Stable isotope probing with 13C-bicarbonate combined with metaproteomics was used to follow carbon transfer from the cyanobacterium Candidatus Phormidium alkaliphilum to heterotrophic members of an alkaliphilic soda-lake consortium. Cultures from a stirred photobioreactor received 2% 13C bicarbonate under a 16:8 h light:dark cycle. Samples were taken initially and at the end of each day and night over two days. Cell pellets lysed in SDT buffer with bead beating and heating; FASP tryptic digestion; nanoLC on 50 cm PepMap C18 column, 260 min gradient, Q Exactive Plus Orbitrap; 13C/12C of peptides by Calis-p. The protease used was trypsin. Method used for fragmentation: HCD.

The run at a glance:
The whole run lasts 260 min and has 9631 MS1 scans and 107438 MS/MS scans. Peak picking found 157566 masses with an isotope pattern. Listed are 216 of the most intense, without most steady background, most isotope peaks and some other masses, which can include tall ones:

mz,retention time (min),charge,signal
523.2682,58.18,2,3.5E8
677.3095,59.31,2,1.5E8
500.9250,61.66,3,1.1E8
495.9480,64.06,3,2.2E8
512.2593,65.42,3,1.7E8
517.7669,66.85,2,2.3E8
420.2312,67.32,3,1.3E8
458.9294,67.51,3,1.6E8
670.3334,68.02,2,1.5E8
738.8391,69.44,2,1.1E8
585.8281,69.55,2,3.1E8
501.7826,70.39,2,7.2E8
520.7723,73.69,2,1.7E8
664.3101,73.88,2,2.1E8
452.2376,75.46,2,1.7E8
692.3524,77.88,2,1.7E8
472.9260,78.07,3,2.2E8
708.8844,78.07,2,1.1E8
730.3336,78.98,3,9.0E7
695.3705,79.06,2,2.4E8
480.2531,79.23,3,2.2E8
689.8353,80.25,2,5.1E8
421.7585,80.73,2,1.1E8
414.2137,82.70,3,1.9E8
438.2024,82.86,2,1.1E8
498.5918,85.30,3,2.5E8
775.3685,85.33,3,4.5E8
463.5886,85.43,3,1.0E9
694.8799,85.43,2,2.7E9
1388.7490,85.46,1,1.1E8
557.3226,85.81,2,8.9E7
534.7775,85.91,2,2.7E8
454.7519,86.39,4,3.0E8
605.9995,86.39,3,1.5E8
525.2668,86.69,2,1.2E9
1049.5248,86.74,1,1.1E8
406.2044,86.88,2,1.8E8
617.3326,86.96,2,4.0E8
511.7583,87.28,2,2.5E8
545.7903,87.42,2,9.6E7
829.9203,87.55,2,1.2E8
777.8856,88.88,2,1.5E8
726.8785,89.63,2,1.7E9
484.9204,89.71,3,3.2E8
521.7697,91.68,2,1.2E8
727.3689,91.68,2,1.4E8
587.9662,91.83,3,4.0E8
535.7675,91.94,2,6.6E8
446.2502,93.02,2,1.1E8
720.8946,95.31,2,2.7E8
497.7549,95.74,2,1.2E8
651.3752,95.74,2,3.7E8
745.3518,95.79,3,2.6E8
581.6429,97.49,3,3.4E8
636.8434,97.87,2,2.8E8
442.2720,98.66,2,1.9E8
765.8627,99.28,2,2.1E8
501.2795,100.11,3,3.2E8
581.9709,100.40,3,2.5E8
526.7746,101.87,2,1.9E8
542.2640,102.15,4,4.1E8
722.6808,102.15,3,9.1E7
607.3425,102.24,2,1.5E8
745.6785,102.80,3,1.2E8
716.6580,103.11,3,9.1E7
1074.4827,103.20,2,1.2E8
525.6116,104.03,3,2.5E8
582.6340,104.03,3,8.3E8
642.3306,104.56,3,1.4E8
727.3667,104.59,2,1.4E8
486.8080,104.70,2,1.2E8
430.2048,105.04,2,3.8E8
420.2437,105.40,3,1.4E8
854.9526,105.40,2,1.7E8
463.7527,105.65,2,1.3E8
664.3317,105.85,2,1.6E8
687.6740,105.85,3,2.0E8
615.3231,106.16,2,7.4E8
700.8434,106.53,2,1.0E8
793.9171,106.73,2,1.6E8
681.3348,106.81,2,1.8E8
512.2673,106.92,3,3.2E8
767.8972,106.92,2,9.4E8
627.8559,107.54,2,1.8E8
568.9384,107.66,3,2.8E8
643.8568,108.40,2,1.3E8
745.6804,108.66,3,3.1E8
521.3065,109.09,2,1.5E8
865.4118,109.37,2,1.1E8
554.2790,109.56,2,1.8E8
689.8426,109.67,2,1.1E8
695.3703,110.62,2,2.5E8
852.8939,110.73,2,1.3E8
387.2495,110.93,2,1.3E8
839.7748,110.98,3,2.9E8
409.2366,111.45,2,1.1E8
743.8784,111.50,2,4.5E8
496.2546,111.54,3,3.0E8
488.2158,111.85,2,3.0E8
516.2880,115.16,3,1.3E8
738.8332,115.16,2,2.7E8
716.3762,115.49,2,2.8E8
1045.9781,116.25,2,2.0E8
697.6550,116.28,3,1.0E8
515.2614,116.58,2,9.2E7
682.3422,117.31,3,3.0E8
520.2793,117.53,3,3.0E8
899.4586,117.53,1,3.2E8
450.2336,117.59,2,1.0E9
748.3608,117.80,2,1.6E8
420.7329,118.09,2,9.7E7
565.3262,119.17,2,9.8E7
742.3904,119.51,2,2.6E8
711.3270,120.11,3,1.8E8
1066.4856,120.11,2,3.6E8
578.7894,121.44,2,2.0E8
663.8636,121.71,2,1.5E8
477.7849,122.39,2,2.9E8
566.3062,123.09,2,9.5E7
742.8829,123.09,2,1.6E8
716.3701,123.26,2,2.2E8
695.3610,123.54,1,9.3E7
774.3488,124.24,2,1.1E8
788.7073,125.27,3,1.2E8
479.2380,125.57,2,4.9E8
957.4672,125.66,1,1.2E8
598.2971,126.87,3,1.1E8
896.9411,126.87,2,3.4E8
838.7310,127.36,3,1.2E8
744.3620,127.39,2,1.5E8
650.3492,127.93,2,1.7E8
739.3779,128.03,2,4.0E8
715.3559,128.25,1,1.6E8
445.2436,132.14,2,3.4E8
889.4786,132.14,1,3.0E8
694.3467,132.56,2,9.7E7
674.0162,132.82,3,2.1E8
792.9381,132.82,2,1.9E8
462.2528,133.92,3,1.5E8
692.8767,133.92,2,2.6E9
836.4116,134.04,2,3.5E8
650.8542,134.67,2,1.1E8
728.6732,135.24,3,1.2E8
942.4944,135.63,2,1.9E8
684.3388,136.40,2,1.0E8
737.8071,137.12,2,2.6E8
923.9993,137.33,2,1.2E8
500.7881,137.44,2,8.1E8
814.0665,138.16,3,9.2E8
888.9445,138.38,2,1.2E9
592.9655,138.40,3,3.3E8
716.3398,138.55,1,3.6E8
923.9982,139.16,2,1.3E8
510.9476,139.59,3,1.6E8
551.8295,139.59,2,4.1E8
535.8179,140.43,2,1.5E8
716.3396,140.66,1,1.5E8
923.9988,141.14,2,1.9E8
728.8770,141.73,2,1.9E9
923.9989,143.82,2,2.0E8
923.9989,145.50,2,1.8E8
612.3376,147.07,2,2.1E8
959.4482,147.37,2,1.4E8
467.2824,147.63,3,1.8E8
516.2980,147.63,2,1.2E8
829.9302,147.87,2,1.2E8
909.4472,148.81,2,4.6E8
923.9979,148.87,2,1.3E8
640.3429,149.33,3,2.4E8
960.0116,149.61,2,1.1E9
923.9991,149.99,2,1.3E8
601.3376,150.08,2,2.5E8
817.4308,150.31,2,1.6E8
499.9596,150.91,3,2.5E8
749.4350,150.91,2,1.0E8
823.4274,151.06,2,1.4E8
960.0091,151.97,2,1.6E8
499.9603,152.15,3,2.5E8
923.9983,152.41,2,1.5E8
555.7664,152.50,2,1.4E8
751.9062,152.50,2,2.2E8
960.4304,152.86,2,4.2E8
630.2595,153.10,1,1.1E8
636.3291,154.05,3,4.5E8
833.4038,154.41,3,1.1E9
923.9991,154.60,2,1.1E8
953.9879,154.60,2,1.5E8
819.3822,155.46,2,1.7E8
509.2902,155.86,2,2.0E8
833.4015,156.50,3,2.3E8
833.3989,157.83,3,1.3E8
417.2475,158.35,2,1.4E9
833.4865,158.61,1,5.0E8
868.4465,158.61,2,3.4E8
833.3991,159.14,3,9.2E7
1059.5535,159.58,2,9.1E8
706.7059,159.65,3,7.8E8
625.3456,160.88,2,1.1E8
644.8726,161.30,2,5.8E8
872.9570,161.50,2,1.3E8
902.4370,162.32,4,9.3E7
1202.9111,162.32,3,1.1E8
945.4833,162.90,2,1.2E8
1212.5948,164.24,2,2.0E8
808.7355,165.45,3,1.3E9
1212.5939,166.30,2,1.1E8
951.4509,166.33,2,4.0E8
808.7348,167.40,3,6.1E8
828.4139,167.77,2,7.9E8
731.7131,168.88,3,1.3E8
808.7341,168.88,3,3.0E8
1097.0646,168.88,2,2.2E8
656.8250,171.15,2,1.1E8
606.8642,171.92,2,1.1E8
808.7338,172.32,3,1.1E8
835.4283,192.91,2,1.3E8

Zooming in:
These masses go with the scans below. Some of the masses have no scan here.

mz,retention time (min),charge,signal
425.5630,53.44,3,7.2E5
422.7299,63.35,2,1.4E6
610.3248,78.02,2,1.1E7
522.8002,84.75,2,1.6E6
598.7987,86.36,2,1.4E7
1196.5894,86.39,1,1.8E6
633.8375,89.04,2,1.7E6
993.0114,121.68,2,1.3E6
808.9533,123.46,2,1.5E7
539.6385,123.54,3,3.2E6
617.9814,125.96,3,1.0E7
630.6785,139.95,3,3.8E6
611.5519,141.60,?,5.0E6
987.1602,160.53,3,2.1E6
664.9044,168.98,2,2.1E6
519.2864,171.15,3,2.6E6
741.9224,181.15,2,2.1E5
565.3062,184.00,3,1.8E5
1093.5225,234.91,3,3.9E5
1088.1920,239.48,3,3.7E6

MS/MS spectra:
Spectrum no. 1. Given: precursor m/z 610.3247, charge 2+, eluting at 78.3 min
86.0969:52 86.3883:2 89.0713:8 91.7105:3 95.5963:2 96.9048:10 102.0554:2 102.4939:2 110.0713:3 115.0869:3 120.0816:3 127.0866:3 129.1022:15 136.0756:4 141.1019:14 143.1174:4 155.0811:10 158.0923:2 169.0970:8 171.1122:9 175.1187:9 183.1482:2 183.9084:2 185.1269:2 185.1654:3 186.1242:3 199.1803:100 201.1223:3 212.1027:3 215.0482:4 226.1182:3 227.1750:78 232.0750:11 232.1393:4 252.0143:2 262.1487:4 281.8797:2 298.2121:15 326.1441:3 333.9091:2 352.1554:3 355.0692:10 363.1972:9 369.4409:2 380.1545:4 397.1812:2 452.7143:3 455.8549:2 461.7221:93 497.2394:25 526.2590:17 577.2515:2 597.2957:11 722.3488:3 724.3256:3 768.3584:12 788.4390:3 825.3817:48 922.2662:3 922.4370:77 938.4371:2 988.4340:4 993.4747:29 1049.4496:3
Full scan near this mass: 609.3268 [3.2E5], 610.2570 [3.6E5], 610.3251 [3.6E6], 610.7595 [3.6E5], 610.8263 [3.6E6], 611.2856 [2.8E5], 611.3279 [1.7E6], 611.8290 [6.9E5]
Best hit: LIAPGGNAYTSR - 0.99
Identified fragments: 86.0969 (imm. L/I), 127.0866 (PG-CO internal), 136.0756 (imm. Y), 141.1019 (AP-CO internal), 155.0811 (PG internal), 158.0923 (y1-NH3+), 169.0970 (AP internal), 175.1187 (y1+), 185.1269 (IA internal), 199.1803 (a2+), 212.1027 (PGG internal), 226.1182 (APG internal), 227.1750 (b2+), 262.1487 (y2+), 298.2121 (b3+), 326.1441 (PGGN internal), 363.1972 (y3+), 397.1812 (PGGNA internal), 452.7143 (y9-H2O++), 461.7221 (y9++), 497.2394 (y10++), 526.2590 (y4+), 597.2957 (y5+), 768.3584 (y7+), 825.3817 (y8+), 922.4370 (y9+), 993.4747 (y10+)

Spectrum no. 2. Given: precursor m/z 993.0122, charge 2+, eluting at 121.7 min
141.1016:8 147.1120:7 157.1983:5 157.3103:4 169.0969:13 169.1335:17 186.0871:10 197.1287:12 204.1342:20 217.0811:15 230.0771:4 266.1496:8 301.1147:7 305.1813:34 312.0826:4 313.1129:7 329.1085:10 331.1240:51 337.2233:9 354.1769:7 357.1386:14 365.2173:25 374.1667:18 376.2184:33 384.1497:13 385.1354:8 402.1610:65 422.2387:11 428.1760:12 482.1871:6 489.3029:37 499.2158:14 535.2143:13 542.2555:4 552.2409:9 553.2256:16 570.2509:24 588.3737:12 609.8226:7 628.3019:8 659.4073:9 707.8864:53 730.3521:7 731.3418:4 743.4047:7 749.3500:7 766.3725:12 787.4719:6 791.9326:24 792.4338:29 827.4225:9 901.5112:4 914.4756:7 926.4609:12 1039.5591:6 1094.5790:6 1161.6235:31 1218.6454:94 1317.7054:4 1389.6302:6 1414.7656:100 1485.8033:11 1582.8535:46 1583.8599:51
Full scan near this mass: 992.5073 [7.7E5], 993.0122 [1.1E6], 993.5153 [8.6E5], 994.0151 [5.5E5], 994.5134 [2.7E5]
Best hit: TDNAPAPVGPYNQAVLATGK at M+1 - 0.99
Identified fragments: 141.1016 (AP-CO internal), 147.1120 (y1+), 169.0969 (AP internal), 169.1335 (PV-CO internal), 186.0871 (NA internal), 197.1287 (PV internal), 204.1342 (y2+), 217.0811 (b2+), 230.0771 (DN internal), 266.1496 (PAP internal), 301.1147 (DNA internal), 305.1813 (y3+), 313.1129 (b3-H2O+), 331.1240 (b3+), 354.1769 (NAPA internal), 365.2173 (PAPV internal), 374.1667 (a4+), 376.2184 (y4+), 384.1497 (b4-H2O+), 385.1354 (b4-NH3+), 402.1610 (b4+), 422.2387 (PAPVG internal), 482.1871 (b5-NH3+), 489.3029 (y5+), 499.2158 (b5+), 542.2555 (a6+), 552.2409 (b6-H2O+), 553.2256 (b6-NH3+), 570.2509 (b6+), 588.3737 (y6+), 609.8226 (y12++), 659.4073 (y7+), 707.8864 (y14++), 743.4047 (y15++), 749.3500 (b8-NH3+), 766.3725 (b8+), 787.4719 (y8+), 791.9326 (y16++), 792.4338 (y16++ isotope), 901.5112 (y9+), 1161.6235 (y11+), 1218.6454 (y12+), 1317.7054 (y13+), 1414.7656 (y14+), 1485.8033 (y15+), 1582.8535 (y16+), 1583.8599 (y16+ isotope)

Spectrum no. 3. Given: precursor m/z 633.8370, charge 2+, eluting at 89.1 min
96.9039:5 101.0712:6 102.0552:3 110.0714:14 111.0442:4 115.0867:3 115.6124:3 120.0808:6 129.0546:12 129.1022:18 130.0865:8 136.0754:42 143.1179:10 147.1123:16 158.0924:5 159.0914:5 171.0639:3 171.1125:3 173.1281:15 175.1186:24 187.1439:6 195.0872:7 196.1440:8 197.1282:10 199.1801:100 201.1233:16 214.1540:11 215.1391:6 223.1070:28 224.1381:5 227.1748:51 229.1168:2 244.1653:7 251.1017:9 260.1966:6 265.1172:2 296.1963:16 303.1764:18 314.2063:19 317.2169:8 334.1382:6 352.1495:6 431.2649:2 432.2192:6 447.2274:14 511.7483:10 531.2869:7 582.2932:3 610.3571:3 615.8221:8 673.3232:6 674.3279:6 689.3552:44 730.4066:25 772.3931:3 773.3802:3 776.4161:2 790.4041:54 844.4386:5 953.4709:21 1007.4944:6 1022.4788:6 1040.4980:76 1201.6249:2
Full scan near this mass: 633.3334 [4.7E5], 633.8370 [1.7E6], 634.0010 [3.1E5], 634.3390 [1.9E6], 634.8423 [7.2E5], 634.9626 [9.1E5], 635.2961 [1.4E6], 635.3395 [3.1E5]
Best hit: LLSYTGTVEQR - 0.99
Identified fragments: 101.0712 (imm. Q), 102.0552 (imm. E), 136.0754 (imm. Y), 158.0924 (y1-NH3+), 173.1281 (LS-CO internal), 175.1186 (y1+), 199.1801 (a2+), 201.1233 (LS internal), 223.1070 (SY-CO internal), 227.1748 (b2+), 229.1168 (VE internal), 251.1017 (SY internal), 265.1172 (YT internal), 296.1963 (b3-H2O+), 303.1764 (y2+), 314.2063 (b3+), 334.1382 (SYT-H2O internal), 352.1495 (SYT internal), 432.2192 (y3+), 511.7483 (y9-H2O++), 531.2869 (y4+), 689.3552 (y6+), 772.3931 (y7-H2O+), 773.3802 (y7-NH3+), 790.4041 (y7+), 953.4709 (y8+), 1022.4788 (y9-H2O+), 1040.4980 (y9+)

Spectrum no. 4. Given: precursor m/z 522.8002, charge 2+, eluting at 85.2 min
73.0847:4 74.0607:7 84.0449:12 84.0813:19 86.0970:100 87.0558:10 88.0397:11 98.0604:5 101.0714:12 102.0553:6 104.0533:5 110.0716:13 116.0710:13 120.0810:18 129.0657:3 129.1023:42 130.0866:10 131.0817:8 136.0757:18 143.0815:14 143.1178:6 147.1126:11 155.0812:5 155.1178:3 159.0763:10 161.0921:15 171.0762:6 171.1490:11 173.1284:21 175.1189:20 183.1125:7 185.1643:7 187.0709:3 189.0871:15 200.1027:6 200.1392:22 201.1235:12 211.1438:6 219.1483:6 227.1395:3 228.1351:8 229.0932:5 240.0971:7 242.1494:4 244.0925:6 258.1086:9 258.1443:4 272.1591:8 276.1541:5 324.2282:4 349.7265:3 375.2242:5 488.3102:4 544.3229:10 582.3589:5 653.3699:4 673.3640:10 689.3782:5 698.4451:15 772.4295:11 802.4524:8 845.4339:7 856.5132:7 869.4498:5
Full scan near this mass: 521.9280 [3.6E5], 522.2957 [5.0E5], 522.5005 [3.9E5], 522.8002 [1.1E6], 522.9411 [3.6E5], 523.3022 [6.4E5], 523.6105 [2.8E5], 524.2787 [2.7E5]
Best hit: STSAPLLVEK - 0.99
Identified fragments: 74.0607 (imm. T), 84.0449 (imm. E-H2O), 84.0813 (imm. K-NH3), 86.0970 (imm. L/I), 102.0553 (imm. E), 129.1023 (y1-H2O+), 130.0866 (y1-NH3+), 147.1126 (y1+), 161.0921 (a2+), 171.0762 (b2-H2O+), 189.0871 (b2+), 258.1086 (b3-H2O+), 258.1443 (y2-H2O+), 276.1541 (y2+), 324.2282 (PLL internal), 349.7265 (y6++), 375.2242 (y3+), 488.3102 (y4+), 698.4451 (y6+), 856.5132 (y8+)

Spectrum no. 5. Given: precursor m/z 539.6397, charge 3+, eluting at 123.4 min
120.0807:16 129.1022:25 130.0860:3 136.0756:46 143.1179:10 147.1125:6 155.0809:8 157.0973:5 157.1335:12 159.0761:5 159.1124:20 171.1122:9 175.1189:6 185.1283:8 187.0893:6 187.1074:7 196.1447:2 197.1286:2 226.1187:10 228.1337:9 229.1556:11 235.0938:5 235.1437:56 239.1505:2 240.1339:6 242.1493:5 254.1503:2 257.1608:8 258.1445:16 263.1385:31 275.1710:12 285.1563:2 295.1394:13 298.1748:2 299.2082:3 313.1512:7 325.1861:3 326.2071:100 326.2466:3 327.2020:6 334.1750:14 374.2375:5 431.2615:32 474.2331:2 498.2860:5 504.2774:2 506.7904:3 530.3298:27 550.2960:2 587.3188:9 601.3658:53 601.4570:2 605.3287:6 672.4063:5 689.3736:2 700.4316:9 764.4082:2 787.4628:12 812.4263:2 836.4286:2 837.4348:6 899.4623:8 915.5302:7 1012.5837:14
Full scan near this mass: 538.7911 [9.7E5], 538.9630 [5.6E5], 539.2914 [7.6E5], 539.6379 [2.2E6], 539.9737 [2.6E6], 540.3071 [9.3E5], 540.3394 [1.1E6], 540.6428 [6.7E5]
Best hit: YVALGTPGASVAVGVQK - 0.99
Identified fragments: 129.1022 (y1-H2O+), 130.0860 (y1-NH3+), 136.0756 (imm. Y), 143.1179 (VA-CO internal), 147.1125 (y1+), 155.0809 (PG internal), 157.0973 (VG internal), 157.1335 (AL-CO internal), 159.0761 (GT internal), 159.1124 (SV-CO internal), 171.1122 (VA internal), 185.1283 (AL internal), 187.1074 (SV internal), 226.1187 (PGA internal), 228.1337 (VQ internal), 235.1437 (a2+), 242.1493 (ALG internal), 257.1608 (y2-H2O+), 258.1445 (y2-NH3+), 263.1385 (b2+), 275.1710 (y2+), 285.1563 (GVQ internal), 313.1512 (GTPG internal), 327.2020 (VAVG internal), 334.1750 (b3+), 374.2375 (y3+), 431.2615 (y4+), 498.2860 (y11-NH3++), 504.2774 (b5+), 506.7904 (y11++), 530.3298 (y5+), 587.3188 (b6-H2O+), 601.3658 (y6+), 605.3287 (b6+), 700.4316 (y7+), 787.4628 (y8+), 812.4263 (b9-H2O+), 899.4623 (b10-H2O+), 915.5302 (y10+), 1012.5837 (y11+)

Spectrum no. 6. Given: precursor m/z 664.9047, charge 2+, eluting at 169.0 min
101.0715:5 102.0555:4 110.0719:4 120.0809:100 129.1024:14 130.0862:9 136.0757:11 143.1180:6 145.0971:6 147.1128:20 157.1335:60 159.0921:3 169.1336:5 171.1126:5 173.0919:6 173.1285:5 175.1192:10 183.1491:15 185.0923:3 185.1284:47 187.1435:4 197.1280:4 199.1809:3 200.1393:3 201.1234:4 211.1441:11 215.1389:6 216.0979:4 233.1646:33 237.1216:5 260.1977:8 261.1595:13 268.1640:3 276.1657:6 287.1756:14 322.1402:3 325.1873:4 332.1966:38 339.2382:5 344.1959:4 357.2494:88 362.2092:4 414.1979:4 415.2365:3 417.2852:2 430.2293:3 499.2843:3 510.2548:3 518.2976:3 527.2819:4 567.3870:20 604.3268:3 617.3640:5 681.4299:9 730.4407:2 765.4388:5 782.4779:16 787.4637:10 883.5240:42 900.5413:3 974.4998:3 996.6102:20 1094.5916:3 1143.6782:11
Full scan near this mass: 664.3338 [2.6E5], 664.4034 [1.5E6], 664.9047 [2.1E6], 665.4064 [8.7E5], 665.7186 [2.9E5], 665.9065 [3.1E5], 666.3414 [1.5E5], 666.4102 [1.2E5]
Best hit: ALFLTTNPIPLK at M+1 - 0.99
Identified fragments: 120.0809 (imm. F), 129.1024 (y1-H2O+), 130.0862 (y1-NH3+), 147.1128 (y1+), 157.1335 (a2+), 183.1491 (PI-CO internal), 185.1284 (b2+), 187.1435 (LT-CO internal), 197.1280 (LT-H2O internal), 211.1441 (PI internal), 215.1389 (LT internal), 216.0979 (TN internal), 233.1646 (LF-CO internal), 260.1977 (y2+), 261.1595 (LF internal), 325.1873 (NPI internal), 332.1966 (b3+), 339.2382 (y3-H2O+), 344.1959 (FLT-H2O internal), 357.2494 (y3+), 362.2092 (FLT internal), 414.1979 (TTNP internal), 430.2293 (LTTN internal), 567.3870 (y5+), 681.4299 (y6+), 782.4779 (y7+), 883.5240 (y8+), 996.6102 (y9+), 1143.6782 (y10+)

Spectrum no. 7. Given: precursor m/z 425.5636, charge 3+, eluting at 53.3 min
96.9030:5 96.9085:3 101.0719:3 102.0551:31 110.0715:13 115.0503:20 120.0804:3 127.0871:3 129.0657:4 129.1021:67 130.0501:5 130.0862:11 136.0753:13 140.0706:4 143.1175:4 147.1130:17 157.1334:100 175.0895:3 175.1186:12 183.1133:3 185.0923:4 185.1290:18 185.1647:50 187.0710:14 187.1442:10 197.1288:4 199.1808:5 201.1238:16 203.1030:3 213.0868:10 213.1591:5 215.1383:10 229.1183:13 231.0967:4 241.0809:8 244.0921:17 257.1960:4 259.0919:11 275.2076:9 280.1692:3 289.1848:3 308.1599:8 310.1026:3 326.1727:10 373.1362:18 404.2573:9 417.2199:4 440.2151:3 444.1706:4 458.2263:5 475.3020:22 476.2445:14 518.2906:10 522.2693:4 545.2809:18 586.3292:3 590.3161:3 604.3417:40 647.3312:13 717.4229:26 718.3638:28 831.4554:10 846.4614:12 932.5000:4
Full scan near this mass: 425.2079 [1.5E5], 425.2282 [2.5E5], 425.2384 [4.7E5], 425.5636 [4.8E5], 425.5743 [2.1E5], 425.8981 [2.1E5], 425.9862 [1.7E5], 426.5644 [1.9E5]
Best hit: not identified

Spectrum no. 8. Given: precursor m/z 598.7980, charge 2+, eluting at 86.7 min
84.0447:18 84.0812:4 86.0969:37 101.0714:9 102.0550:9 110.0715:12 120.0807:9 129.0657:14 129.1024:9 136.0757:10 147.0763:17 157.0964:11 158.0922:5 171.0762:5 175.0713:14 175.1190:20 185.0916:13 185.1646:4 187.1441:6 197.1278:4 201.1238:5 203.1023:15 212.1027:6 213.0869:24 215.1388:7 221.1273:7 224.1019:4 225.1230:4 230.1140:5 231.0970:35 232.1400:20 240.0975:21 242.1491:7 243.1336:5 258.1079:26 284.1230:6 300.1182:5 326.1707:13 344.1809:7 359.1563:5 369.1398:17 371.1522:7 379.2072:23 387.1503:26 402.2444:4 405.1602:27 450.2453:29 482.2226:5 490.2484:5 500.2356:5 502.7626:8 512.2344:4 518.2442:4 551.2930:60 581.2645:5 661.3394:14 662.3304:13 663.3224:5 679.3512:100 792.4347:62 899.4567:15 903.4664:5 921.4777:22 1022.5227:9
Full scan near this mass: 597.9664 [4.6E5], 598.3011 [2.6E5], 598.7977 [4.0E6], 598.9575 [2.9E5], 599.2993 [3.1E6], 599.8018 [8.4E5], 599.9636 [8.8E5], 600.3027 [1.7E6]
Best hit: SSTEIQTAFGR - 0.99
Identified fragments: 84.0447 (imm. E-H2O), 86.0969 (imm. L/I), 101.0714 (imm. Q), 102.0550 (imm. E), 120.0807 (imm. F), 147.0763 (a2+), 158.0922 (y1-NH3+), 175.0713 (b2+), 175.1190 (y1+), 203.1023 (TE-CO internal), 212.1027 (QT-H2O internal), 213.0869 (TE-H2O internal), 215.1388 (EI-CO internal), 225.1230 (EI-H2O internal), 230.1140 (QT internal), 231.0970 (TE internal), 232.1400 (y2+), 242.1491 (IQ internal), 243.1336 (EI internal), 258.1079 (b3-H2O+), 326.1707 (TEI-H2O internal), 344.1809 (TEI internal), 379.2072 (y3+), 387.1503 (b4-H2O+), 405.1602 (b4+), 450.2453 (y4+), 490.2484 (a5+), 500.2356 (b5-H2O+), 502.7626 (y9-H2O++), 518.2442 (b5+), 551.2930 (y5+), 661.3394 (y6-H2O+), 662.3304 (y6-NH3+), 679.3512 (y6+), 792.4347 (y7+), 903.4664 (y8-H2O+), 921.4777 (y8+), 1022.5227 (y9+)

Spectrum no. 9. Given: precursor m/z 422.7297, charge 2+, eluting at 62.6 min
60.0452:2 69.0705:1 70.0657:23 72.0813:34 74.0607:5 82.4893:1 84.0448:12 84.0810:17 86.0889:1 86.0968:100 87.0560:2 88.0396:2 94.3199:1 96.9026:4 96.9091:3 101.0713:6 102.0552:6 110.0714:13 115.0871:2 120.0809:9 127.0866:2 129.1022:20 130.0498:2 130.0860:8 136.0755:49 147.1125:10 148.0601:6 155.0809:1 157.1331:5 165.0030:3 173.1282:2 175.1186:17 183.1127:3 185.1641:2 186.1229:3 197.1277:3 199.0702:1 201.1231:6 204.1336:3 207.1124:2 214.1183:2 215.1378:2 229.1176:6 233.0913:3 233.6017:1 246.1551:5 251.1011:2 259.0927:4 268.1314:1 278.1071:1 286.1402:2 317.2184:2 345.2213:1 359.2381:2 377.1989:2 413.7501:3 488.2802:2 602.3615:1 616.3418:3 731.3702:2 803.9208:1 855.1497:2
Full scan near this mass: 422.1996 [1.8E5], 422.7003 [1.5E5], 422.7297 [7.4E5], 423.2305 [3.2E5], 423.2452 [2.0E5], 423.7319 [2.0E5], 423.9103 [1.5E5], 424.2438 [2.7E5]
Best hit: IDQANVGK - 0.75
Identified fragments: 72.0813 (imm. V), 84.0448 (imm. Q-NH3), 84.0810 (imm. K-NH3), 86.0968 (imm. L/I), 87.0560 (imm. N), 88.0396 (imm. D), 101.0713 (imm. Q), 129.1022 (y1-H2O+), 130.0860 (y1-NH3+), 147.1125 (y1+), 186.1229 (y2-H2O+), 201.1231 (a2+), 204.1336 (y2+), 229.1176 (b2+), 488.2802 (y5+), 616.3418 (y6+), 731.3702 (y7+)

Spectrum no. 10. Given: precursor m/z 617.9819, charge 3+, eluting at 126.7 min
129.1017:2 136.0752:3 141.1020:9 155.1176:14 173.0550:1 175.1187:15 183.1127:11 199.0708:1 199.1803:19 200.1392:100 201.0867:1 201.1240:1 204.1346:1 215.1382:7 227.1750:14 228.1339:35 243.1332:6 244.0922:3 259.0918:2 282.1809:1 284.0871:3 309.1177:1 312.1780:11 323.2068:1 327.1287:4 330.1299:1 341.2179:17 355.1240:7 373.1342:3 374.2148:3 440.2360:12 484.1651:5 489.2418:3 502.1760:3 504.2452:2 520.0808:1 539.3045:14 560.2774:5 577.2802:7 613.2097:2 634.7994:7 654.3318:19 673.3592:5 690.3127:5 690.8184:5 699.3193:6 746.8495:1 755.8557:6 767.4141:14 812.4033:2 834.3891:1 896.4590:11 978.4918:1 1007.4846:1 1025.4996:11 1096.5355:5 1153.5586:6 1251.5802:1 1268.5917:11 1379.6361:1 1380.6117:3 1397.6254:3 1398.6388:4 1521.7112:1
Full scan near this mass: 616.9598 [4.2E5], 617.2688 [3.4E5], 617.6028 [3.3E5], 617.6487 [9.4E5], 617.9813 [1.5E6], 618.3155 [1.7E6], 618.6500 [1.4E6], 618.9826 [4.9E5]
Best hit: unassigned

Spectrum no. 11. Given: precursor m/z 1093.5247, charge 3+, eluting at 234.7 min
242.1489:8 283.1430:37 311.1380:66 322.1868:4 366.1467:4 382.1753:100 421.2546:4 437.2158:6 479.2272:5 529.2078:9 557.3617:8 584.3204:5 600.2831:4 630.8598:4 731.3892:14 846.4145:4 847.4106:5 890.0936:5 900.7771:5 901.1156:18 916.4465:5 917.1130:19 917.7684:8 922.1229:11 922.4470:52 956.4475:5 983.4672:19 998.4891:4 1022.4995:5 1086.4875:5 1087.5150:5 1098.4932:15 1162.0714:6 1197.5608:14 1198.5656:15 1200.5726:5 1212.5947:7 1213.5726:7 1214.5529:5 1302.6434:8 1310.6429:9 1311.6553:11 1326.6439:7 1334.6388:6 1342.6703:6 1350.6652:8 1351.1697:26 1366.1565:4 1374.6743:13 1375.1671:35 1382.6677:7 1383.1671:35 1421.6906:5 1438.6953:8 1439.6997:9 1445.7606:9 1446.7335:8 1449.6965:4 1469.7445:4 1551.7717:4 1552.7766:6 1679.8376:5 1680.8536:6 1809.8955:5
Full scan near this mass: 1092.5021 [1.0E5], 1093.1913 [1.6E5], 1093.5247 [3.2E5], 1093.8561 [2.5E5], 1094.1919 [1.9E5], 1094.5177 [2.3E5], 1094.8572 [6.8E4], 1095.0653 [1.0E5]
Best hit: YFAM[+15.9949]PPMTAEEALEQLQLVDHDFYVFR at M+2 - 0.45 or YFAM[+15.9949]PPMTAEEALEQLQ[+0.9840]LVDHDFYVFR at M+1 - 0.25 or YFAM[+15.9949]PPMTAEEALEQ[+0.9840]LQLVDHDFYVFR at M+1 - 0.20
Identified fragments (top candidate): 242.1489 (QL internal), 283.1430 (a2+), 311.1380 (b2+), 322.1868 (y2+), 366.1467 (FAM[+15.9949] internal), 382.1753 (b3+), 421.2546 (y3+), 529.2078 (b4+), 584.3204 (y4+), 731.3892 (y5+), 846.4145 (y6+), 847.4106 (y6+ isotope), 983.4672 (y7+), 1098.4932 (y8+), 1197.5608 (y9+), 1198.5656 (y9+ isotope), 1310.6429 (y10+), 1311.6553 (y10+ isotope), 1366.1565 (y23-NH3++), 1374.6743 (y23++), 1375.1671 (y23++ isotope), 1421.6906 (y11-NH3+), 1438.6953 (y11+), 1439.6997 (y11+ isotope), 1551.7717 (y12+), 1552.7766 (y12+ isotope), 1679.8376 (y13+), 1680.8536 (y13+ isotope)

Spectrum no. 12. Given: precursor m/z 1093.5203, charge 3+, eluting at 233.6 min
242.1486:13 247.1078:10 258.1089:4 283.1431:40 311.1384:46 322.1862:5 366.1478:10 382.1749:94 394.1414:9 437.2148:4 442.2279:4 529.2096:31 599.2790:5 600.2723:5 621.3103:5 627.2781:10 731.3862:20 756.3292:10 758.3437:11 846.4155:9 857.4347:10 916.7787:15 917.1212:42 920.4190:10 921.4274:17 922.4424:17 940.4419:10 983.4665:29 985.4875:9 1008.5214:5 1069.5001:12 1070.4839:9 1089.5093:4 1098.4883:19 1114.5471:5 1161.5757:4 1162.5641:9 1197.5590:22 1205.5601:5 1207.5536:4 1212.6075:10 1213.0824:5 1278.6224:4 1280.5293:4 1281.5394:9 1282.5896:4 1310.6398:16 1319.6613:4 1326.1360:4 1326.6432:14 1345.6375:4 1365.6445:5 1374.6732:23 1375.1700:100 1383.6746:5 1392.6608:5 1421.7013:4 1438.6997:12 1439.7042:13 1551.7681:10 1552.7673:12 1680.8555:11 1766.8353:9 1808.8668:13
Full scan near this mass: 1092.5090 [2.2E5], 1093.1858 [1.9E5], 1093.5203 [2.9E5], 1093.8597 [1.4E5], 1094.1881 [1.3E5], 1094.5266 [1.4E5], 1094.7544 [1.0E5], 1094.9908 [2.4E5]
Best hit: YFAM[+15.9949]PPMTAEEALEQLQLVDHDFYVFR at M+2 - 0.99
Identified fragments: 242.1486 (QL internal), 258.1089 (EQ internal), 283.1431 (a2+), 311.1384 (b2+), 322.1862 (y2+), 366.1478 (FAM[+15.9949] internal), 382.1749 (b3+), 442.2279 (ALEQ internal), 529.2096 (b4+), 599.2790 (y9++), 627.2781 (PPMTAE internal), 731.3862 (y5+), 846.4155 (y6+), 983.4665 (y7+), 1098.4883 (y8+), 1161.5757 (y19++), 1197.5590 (y9+), 1207.5536 (b21-NH3++), 1310.6398 (y10+), 1326.1360 (y22++), 1326.6432 (y22++ isotope), 1365.6445 (y23-H2O++), 1374.6732 (y23++), 1375.1700 (y23++ isotope), 1421.7013 (y11-NH3+), 1438.6997 (y11+), 1439.7042 (y11+ isotope), 1551.7681 (y12+), 1552.7673 (y12+ isotope), 1808.8668 (y14+)

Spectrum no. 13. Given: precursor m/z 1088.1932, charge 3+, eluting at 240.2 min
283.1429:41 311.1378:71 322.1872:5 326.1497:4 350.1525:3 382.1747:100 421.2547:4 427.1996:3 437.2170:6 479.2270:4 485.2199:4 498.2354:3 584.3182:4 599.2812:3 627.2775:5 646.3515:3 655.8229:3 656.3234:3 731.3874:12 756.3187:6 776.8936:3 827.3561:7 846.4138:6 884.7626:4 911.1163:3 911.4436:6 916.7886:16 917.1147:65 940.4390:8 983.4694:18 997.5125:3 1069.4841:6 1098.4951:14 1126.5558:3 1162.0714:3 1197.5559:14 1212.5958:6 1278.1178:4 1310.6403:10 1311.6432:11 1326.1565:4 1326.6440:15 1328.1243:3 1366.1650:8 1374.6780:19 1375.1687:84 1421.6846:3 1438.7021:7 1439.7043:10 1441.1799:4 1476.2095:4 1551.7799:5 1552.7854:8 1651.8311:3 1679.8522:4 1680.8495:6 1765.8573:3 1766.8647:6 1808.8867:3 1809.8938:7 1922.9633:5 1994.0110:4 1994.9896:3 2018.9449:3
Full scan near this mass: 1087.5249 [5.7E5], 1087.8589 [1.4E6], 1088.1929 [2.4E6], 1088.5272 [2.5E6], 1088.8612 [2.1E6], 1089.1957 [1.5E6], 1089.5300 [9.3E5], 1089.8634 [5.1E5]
Best hit: YFAMPPMTAEEALEQLQ[+0.9840]LVDHDFYVFR at M+1 - 0.50 or YFAMPPMTAEEALEQ[+0.9840]LQLVDHDFYVFR at M+1 - 0.35
Identified fragments (top candidate): 283.1429 (a2+), 311.1378 (b2+), 322.1872 (y2+), 350.1525 (FAM internal), 382.1747 (b3+), 421.2547 (y3+), 427.1996 (PPMT internal), 498.2354 (PPMTA internal), 584.3182 (y4+), 599.2812 (y9++), 627.2775 (PPMTAE internal), 655.8229 (y10++), 656.3234 (y10++ isotope), 731.3874 (y5+), 776.8936 (y12++), 846.4138 (y6+), 983.4694 (y7+), 997.5125 (y16++), 1098.4951 (y8+), 1126.5558 (y18++), 1162.0714 (y19++), 1197.5559 (y9+), 1212.5958 (y20++), 1278.1178 (y21++), 1310.6403 (y10+), 1311.6432 (y10+ isotope), 1326.6440 (y22++), 1366.1650 (y23-H2O++), 1375.1687 (y23++), 1421.6846 (y11-H2O+), 1439.7043 (y11+), 1476.2095 (y25++), 1552.7854 (y12+), 1680.8495 (y13+), 1809.8938 (y14+), 1922.9633 (y15+), 1994.0110 (y16+)

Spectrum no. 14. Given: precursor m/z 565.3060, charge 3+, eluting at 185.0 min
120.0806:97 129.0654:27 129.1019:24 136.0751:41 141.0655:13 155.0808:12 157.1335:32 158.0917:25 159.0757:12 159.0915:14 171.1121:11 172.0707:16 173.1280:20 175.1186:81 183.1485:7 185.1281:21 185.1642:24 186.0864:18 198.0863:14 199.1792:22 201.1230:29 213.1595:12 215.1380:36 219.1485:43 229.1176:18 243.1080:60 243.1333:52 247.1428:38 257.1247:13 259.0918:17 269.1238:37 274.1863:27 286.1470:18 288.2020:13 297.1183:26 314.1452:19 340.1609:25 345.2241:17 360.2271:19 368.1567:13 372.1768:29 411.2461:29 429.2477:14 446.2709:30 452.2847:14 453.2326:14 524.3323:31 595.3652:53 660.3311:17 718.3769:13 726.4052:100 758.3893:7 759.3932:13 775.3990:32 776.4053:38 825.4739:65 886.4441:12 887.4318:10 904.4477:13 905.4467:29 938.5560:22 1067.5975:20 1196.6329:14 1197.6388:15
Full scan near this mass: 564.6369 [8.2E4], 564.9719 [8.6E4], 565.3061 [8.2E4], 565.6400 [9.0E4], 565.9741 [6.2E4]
Best hit: AGNAALEELVMALHVR - 0.99
Identified fragments: 129.0654 (b2+), 158.0917 (y1-NH3+), 175.1186 (y1+), 243.1080 (b3+), 257.1247 (NAA internal), 274.1863 (y2+), 297.1183 (b4-NH3+), 314.1452 (b4+), 368.1567 (b5-NH3+), 372.1768 (LEE internal), 411.2461 (y3+), 524.3323 (y4+), 595.3652 (y5+), 726.4052 (y6+), 825.4739 (y7+), 938.5560 (y8+), 1067.5975 (y9+), 1196.6329 (y10+), 1197.6388 (y10+ isotope)

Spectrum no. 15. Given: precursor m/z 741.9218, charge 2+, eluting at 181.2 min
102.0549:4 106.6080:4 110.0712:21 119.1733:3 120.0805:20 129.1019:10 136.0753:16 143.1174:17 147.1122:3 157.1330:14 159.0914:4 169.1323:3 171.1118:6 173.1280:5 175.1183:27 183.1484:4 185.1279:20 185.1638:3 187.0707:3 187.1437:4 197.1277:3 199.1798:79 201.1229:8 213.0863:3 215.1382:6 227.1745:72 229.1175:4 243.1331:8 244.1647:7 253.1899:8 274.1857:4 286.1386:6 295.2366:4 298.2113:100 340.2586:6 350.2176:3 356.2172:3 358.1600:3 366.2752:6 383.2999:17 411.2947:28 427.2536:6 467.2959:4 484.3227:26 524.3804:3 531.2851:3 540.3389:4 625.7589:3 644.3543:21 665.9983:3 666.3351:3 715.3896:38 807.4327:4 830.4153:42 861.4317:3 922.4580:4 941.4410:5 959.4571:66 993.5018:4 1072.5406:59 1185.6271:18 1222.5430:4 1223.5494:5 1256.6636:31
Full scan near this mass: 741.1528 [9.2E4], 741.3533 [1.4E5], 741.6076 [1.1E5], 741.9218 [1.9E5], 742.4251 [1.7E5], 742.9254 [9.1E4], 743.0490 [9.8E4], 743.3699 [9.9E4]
Best hit: LIALLEDAC[+57.0215]PLVR - 0.99
Identified fragments: 102.0549 (imm. E), 157.1330 (IA-CO internal), 175.1183 (y1+), 185.1279 (IA internal), 187.0707 (DA internal), 199.1798 (a2+), 215.1382 (LE-CO internal), 227.1745 (b2+), 243.1331 (LE internal), 274.1857 (y2+), 298.2113 (b3+), 356.2172 (LLE internal), 358.1600 (LED internal), 383.2999 (a4+), 411.2947 (b4+), 427.2536 (ALLE internal), 467.2959 (y4-NH3+), 484.3227 (y4+), 524.3804 (b5+), 644.3543 (y5+), 715.3896 (y6+), 830.4153 (y7+), 941.4410 (y8-H2O+), 959.4571 (y8+), 1072.5406 (y9+), 1185.6271 (y10+), 1256.6636 (y11+)

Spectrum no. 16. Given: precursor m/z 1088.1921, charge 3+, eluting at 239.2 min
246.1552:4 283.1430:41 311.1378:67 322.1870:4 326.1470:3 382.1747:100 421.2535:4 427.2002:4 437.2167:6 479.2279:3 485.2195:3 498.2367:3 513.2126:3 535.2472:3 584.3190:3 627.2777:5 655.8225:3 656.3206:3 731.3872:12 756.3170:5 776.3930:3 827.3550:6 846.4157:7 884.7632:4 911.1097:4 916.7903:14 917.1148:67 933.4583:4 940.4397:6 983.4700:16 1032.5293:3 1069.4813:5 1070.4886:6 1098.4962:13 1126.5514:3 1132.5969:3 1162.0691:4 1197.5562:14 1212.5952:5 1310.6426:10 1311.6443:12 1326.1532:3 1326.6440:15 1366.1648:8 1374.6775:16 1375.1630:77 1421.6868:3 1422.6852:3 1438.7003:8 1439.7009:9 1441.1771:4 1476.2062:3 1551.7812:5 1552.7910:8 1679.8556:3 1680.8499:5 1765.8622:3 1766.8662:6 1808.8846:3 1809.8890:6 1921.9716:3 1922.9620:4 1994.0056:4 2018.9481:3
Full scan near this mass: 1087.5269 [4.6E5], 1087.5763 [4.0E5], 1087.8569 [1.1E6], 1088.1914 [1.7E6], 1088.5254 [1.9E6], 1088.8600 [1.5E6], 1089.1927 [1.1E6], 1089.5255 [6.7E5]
Best hit: YFAMPPMTAEEALEQ[+0.9840]LQLVDHDFYVFR at M+1 - 0.85 or YFAMPPMTAEEALEQLQ[+0.9840]LVDHDFYVFR at M+1 - 0.05
Identified fragments (top candidate): 283.1430 (a2+), 311.1378 (b2+), 322.1870 (y2+), 382.1747 (b3+), 421.2535 (y3+), 427.2002 (PPMT internal), 485.2195 (a4+), 498.2367 (PPMTA internal), 513.2126 (b4+), 584.3190 (y4+), 627.2777 (PPMTAE internal), 655.8225 (y10++), 656.3206 (y10++ isotope), 731.3872 (y5+), 776.3930 (y12++), 846.4157 (y6+), 983.4700 (y7+), 1098.4962 (y8+), 1126.5514 (y18++), 1162.0691 (y19++), 1197.5562 (y9+), 1212.5952 (y20++), 1310.6426 (y10+), 1311.6443 (y10+ isotope), 1326.6440 (y22++), 1366.1648 (y23-H2O++), 1375.1630 (y23++), 1421.6868 (y11-NH3+), 1422.6852 (y11-NH3+ isotope), 1438.7003 (y11+), 1439.7009 (y11+ isotope), 1476.2062 (y25++), 1551.7812 (y12+), 1552.7910 (y12+ isotope), 1680.8499 (y13+), 1809.8890 (y14+), 1922.9620 (y15+), 1994.0056 (y16+)

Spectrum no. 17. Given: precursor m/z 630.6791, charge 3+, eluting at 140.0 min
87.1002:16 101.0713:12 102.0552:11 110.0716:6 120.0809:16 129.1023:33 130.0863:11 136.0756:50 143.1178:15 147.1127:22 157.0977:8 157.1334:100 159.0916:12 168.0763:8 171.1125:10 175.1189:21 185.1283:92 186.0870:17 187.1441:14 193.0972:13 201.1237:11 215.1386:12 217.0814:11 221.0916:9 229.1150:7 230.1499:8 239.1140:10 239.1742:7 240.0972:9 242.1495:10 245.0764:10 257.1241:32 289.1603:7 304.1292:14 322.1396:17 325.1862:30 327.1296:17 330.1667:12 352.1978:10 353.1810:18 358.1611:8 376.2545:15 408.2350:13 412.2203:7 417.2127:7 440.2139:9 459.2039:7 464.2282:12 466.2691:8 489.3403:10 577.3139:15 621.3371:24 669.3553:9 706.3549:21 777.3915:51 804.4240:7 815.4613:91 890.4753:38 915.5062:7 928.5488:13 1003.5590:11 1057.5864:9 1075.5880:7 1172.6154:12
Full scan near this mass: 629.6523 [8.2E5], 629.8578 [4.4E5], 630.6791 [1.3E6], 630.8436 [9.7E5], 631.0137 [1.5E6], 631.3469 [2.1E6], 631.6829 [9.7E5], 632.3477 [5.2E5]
Best hit: LAVGYTLDEIPNDITKK - 0.99
Identified fragments: 102.0552 (imm. E), 129.1023 (y1-H2O+), 130.0863 (y1-NH3+), 136.0756 (imm. Y), 147.1127 (y1+), 157.1334 (a2+), 185.1283 (b2+), 304.1292 (GYT-H2O internal), 322.1396 (GYT internal), 325.1862 (IPN internal), 327.1296 (PND internal), 330.1667 (TLD internal), 358.1611 (LDE internal), 376.2545 (y3+), 408.2350 (y7++), 440.2139 (IPND internal), 489.3403 (y4+), 669.3553 (PNDITK internal), 815.4613 (y7+), 928.5488 (y8+), 1057.5864 (y9+), 1172.6154 (b11+)

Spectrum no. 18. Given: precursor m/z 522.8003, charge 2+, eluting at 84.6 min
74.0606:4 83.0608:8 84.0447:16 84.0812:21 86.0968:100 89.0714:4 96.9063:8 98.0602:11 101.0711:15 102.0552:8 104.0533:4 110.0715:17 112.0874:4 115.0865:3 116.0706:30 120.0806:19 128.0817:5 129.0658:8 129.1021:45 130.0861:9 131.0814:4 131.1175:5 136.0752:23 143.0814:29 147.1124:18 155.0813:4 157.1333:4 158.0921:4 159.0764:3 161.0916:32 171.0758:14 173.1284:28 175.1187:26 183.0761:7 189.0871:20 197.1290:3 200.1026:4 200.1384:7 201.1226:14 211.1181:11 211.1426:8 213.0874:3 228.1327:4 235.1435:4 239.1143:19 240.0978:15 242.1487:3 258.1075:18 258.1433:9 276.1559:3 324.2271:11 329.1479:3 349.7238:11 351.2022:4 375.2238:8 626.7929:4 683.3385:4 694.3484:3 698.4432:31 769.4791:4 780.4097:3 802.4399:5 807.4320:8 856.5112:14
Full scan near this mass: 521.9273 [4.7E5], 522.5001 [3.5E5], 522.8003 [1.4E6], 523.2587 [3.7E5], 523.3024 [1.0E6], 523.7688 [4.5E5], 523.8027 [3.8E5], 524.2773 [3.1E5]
The same precursor as scan 4. Shared peaks include that scan's b2+, y1+, y2+, y3+, y6+, y6++ and y8+.
Best hit: STSAPLLVEK - 0.99
Identified fragments: 74.0606 (imm. T), 84.0447 (imm. E-H2O), 84.0812 (imm. K-NH3), 86.0968 (imm. L/I), 102.0552 (imm. E), 129.1021 (y1-H2O+), 130.0861 (y1-NH3+), 147.1124 (y1+), 161.0916 (a2+), 171.0758 (b2-H2O+), 189.0871 (b2+), 258.1075 (b3-H2O+), 258.1433 (y2-H2O+), 276.1559 (y2+), 324.2271 (PLL internal), 329.1479 (b4-H2O+), 349.7238 (y6++), 375.2238 (y3+), 698.4432 (y6+), 769.4791 (y7+), 856.5112 (y8+)

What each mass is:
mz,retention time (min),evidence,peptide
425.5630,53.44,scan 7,unknown
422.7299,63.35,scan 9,IDQANVGK (uncertain)
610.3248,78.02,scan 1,LIAPGGNAYTSR
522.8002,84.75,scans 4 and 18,STSAPLLVEK
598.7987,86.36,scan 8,SSTEIQTAFGR
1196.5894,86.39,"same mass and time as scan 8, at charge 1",SSTEIQTAFGR
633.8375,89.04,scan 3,LLSYTGTVEQR
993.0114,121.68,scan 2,TDNAPAPVGPYNQAVLATGK at M+1
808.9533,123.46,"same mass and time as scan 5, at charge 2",YVALGTPGASVAVGVQK
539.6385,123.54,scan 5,YVALGTPGASVAVGVQK
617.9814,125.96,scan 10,unknown
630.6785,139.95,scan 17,LAVGYTLDEIPNDITKK
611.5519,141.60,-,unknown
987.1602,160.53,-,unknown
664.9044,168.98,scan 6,ALFLTTNPIPLK at M+1
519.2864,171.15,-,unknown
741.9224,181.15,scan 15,LIALLEDAC[+57.0215]PLVR
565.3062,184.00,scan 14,AGNAALEELVMALHVR
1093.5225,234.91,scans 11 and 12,YFAM[+15.9949]PPMTAEEALEQLQLVDHDFYVFR at M+2
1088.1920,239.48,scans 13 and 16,YFAMPPMTAEEALEQ[+0.9840]LQLVDHDFYVFR at M+1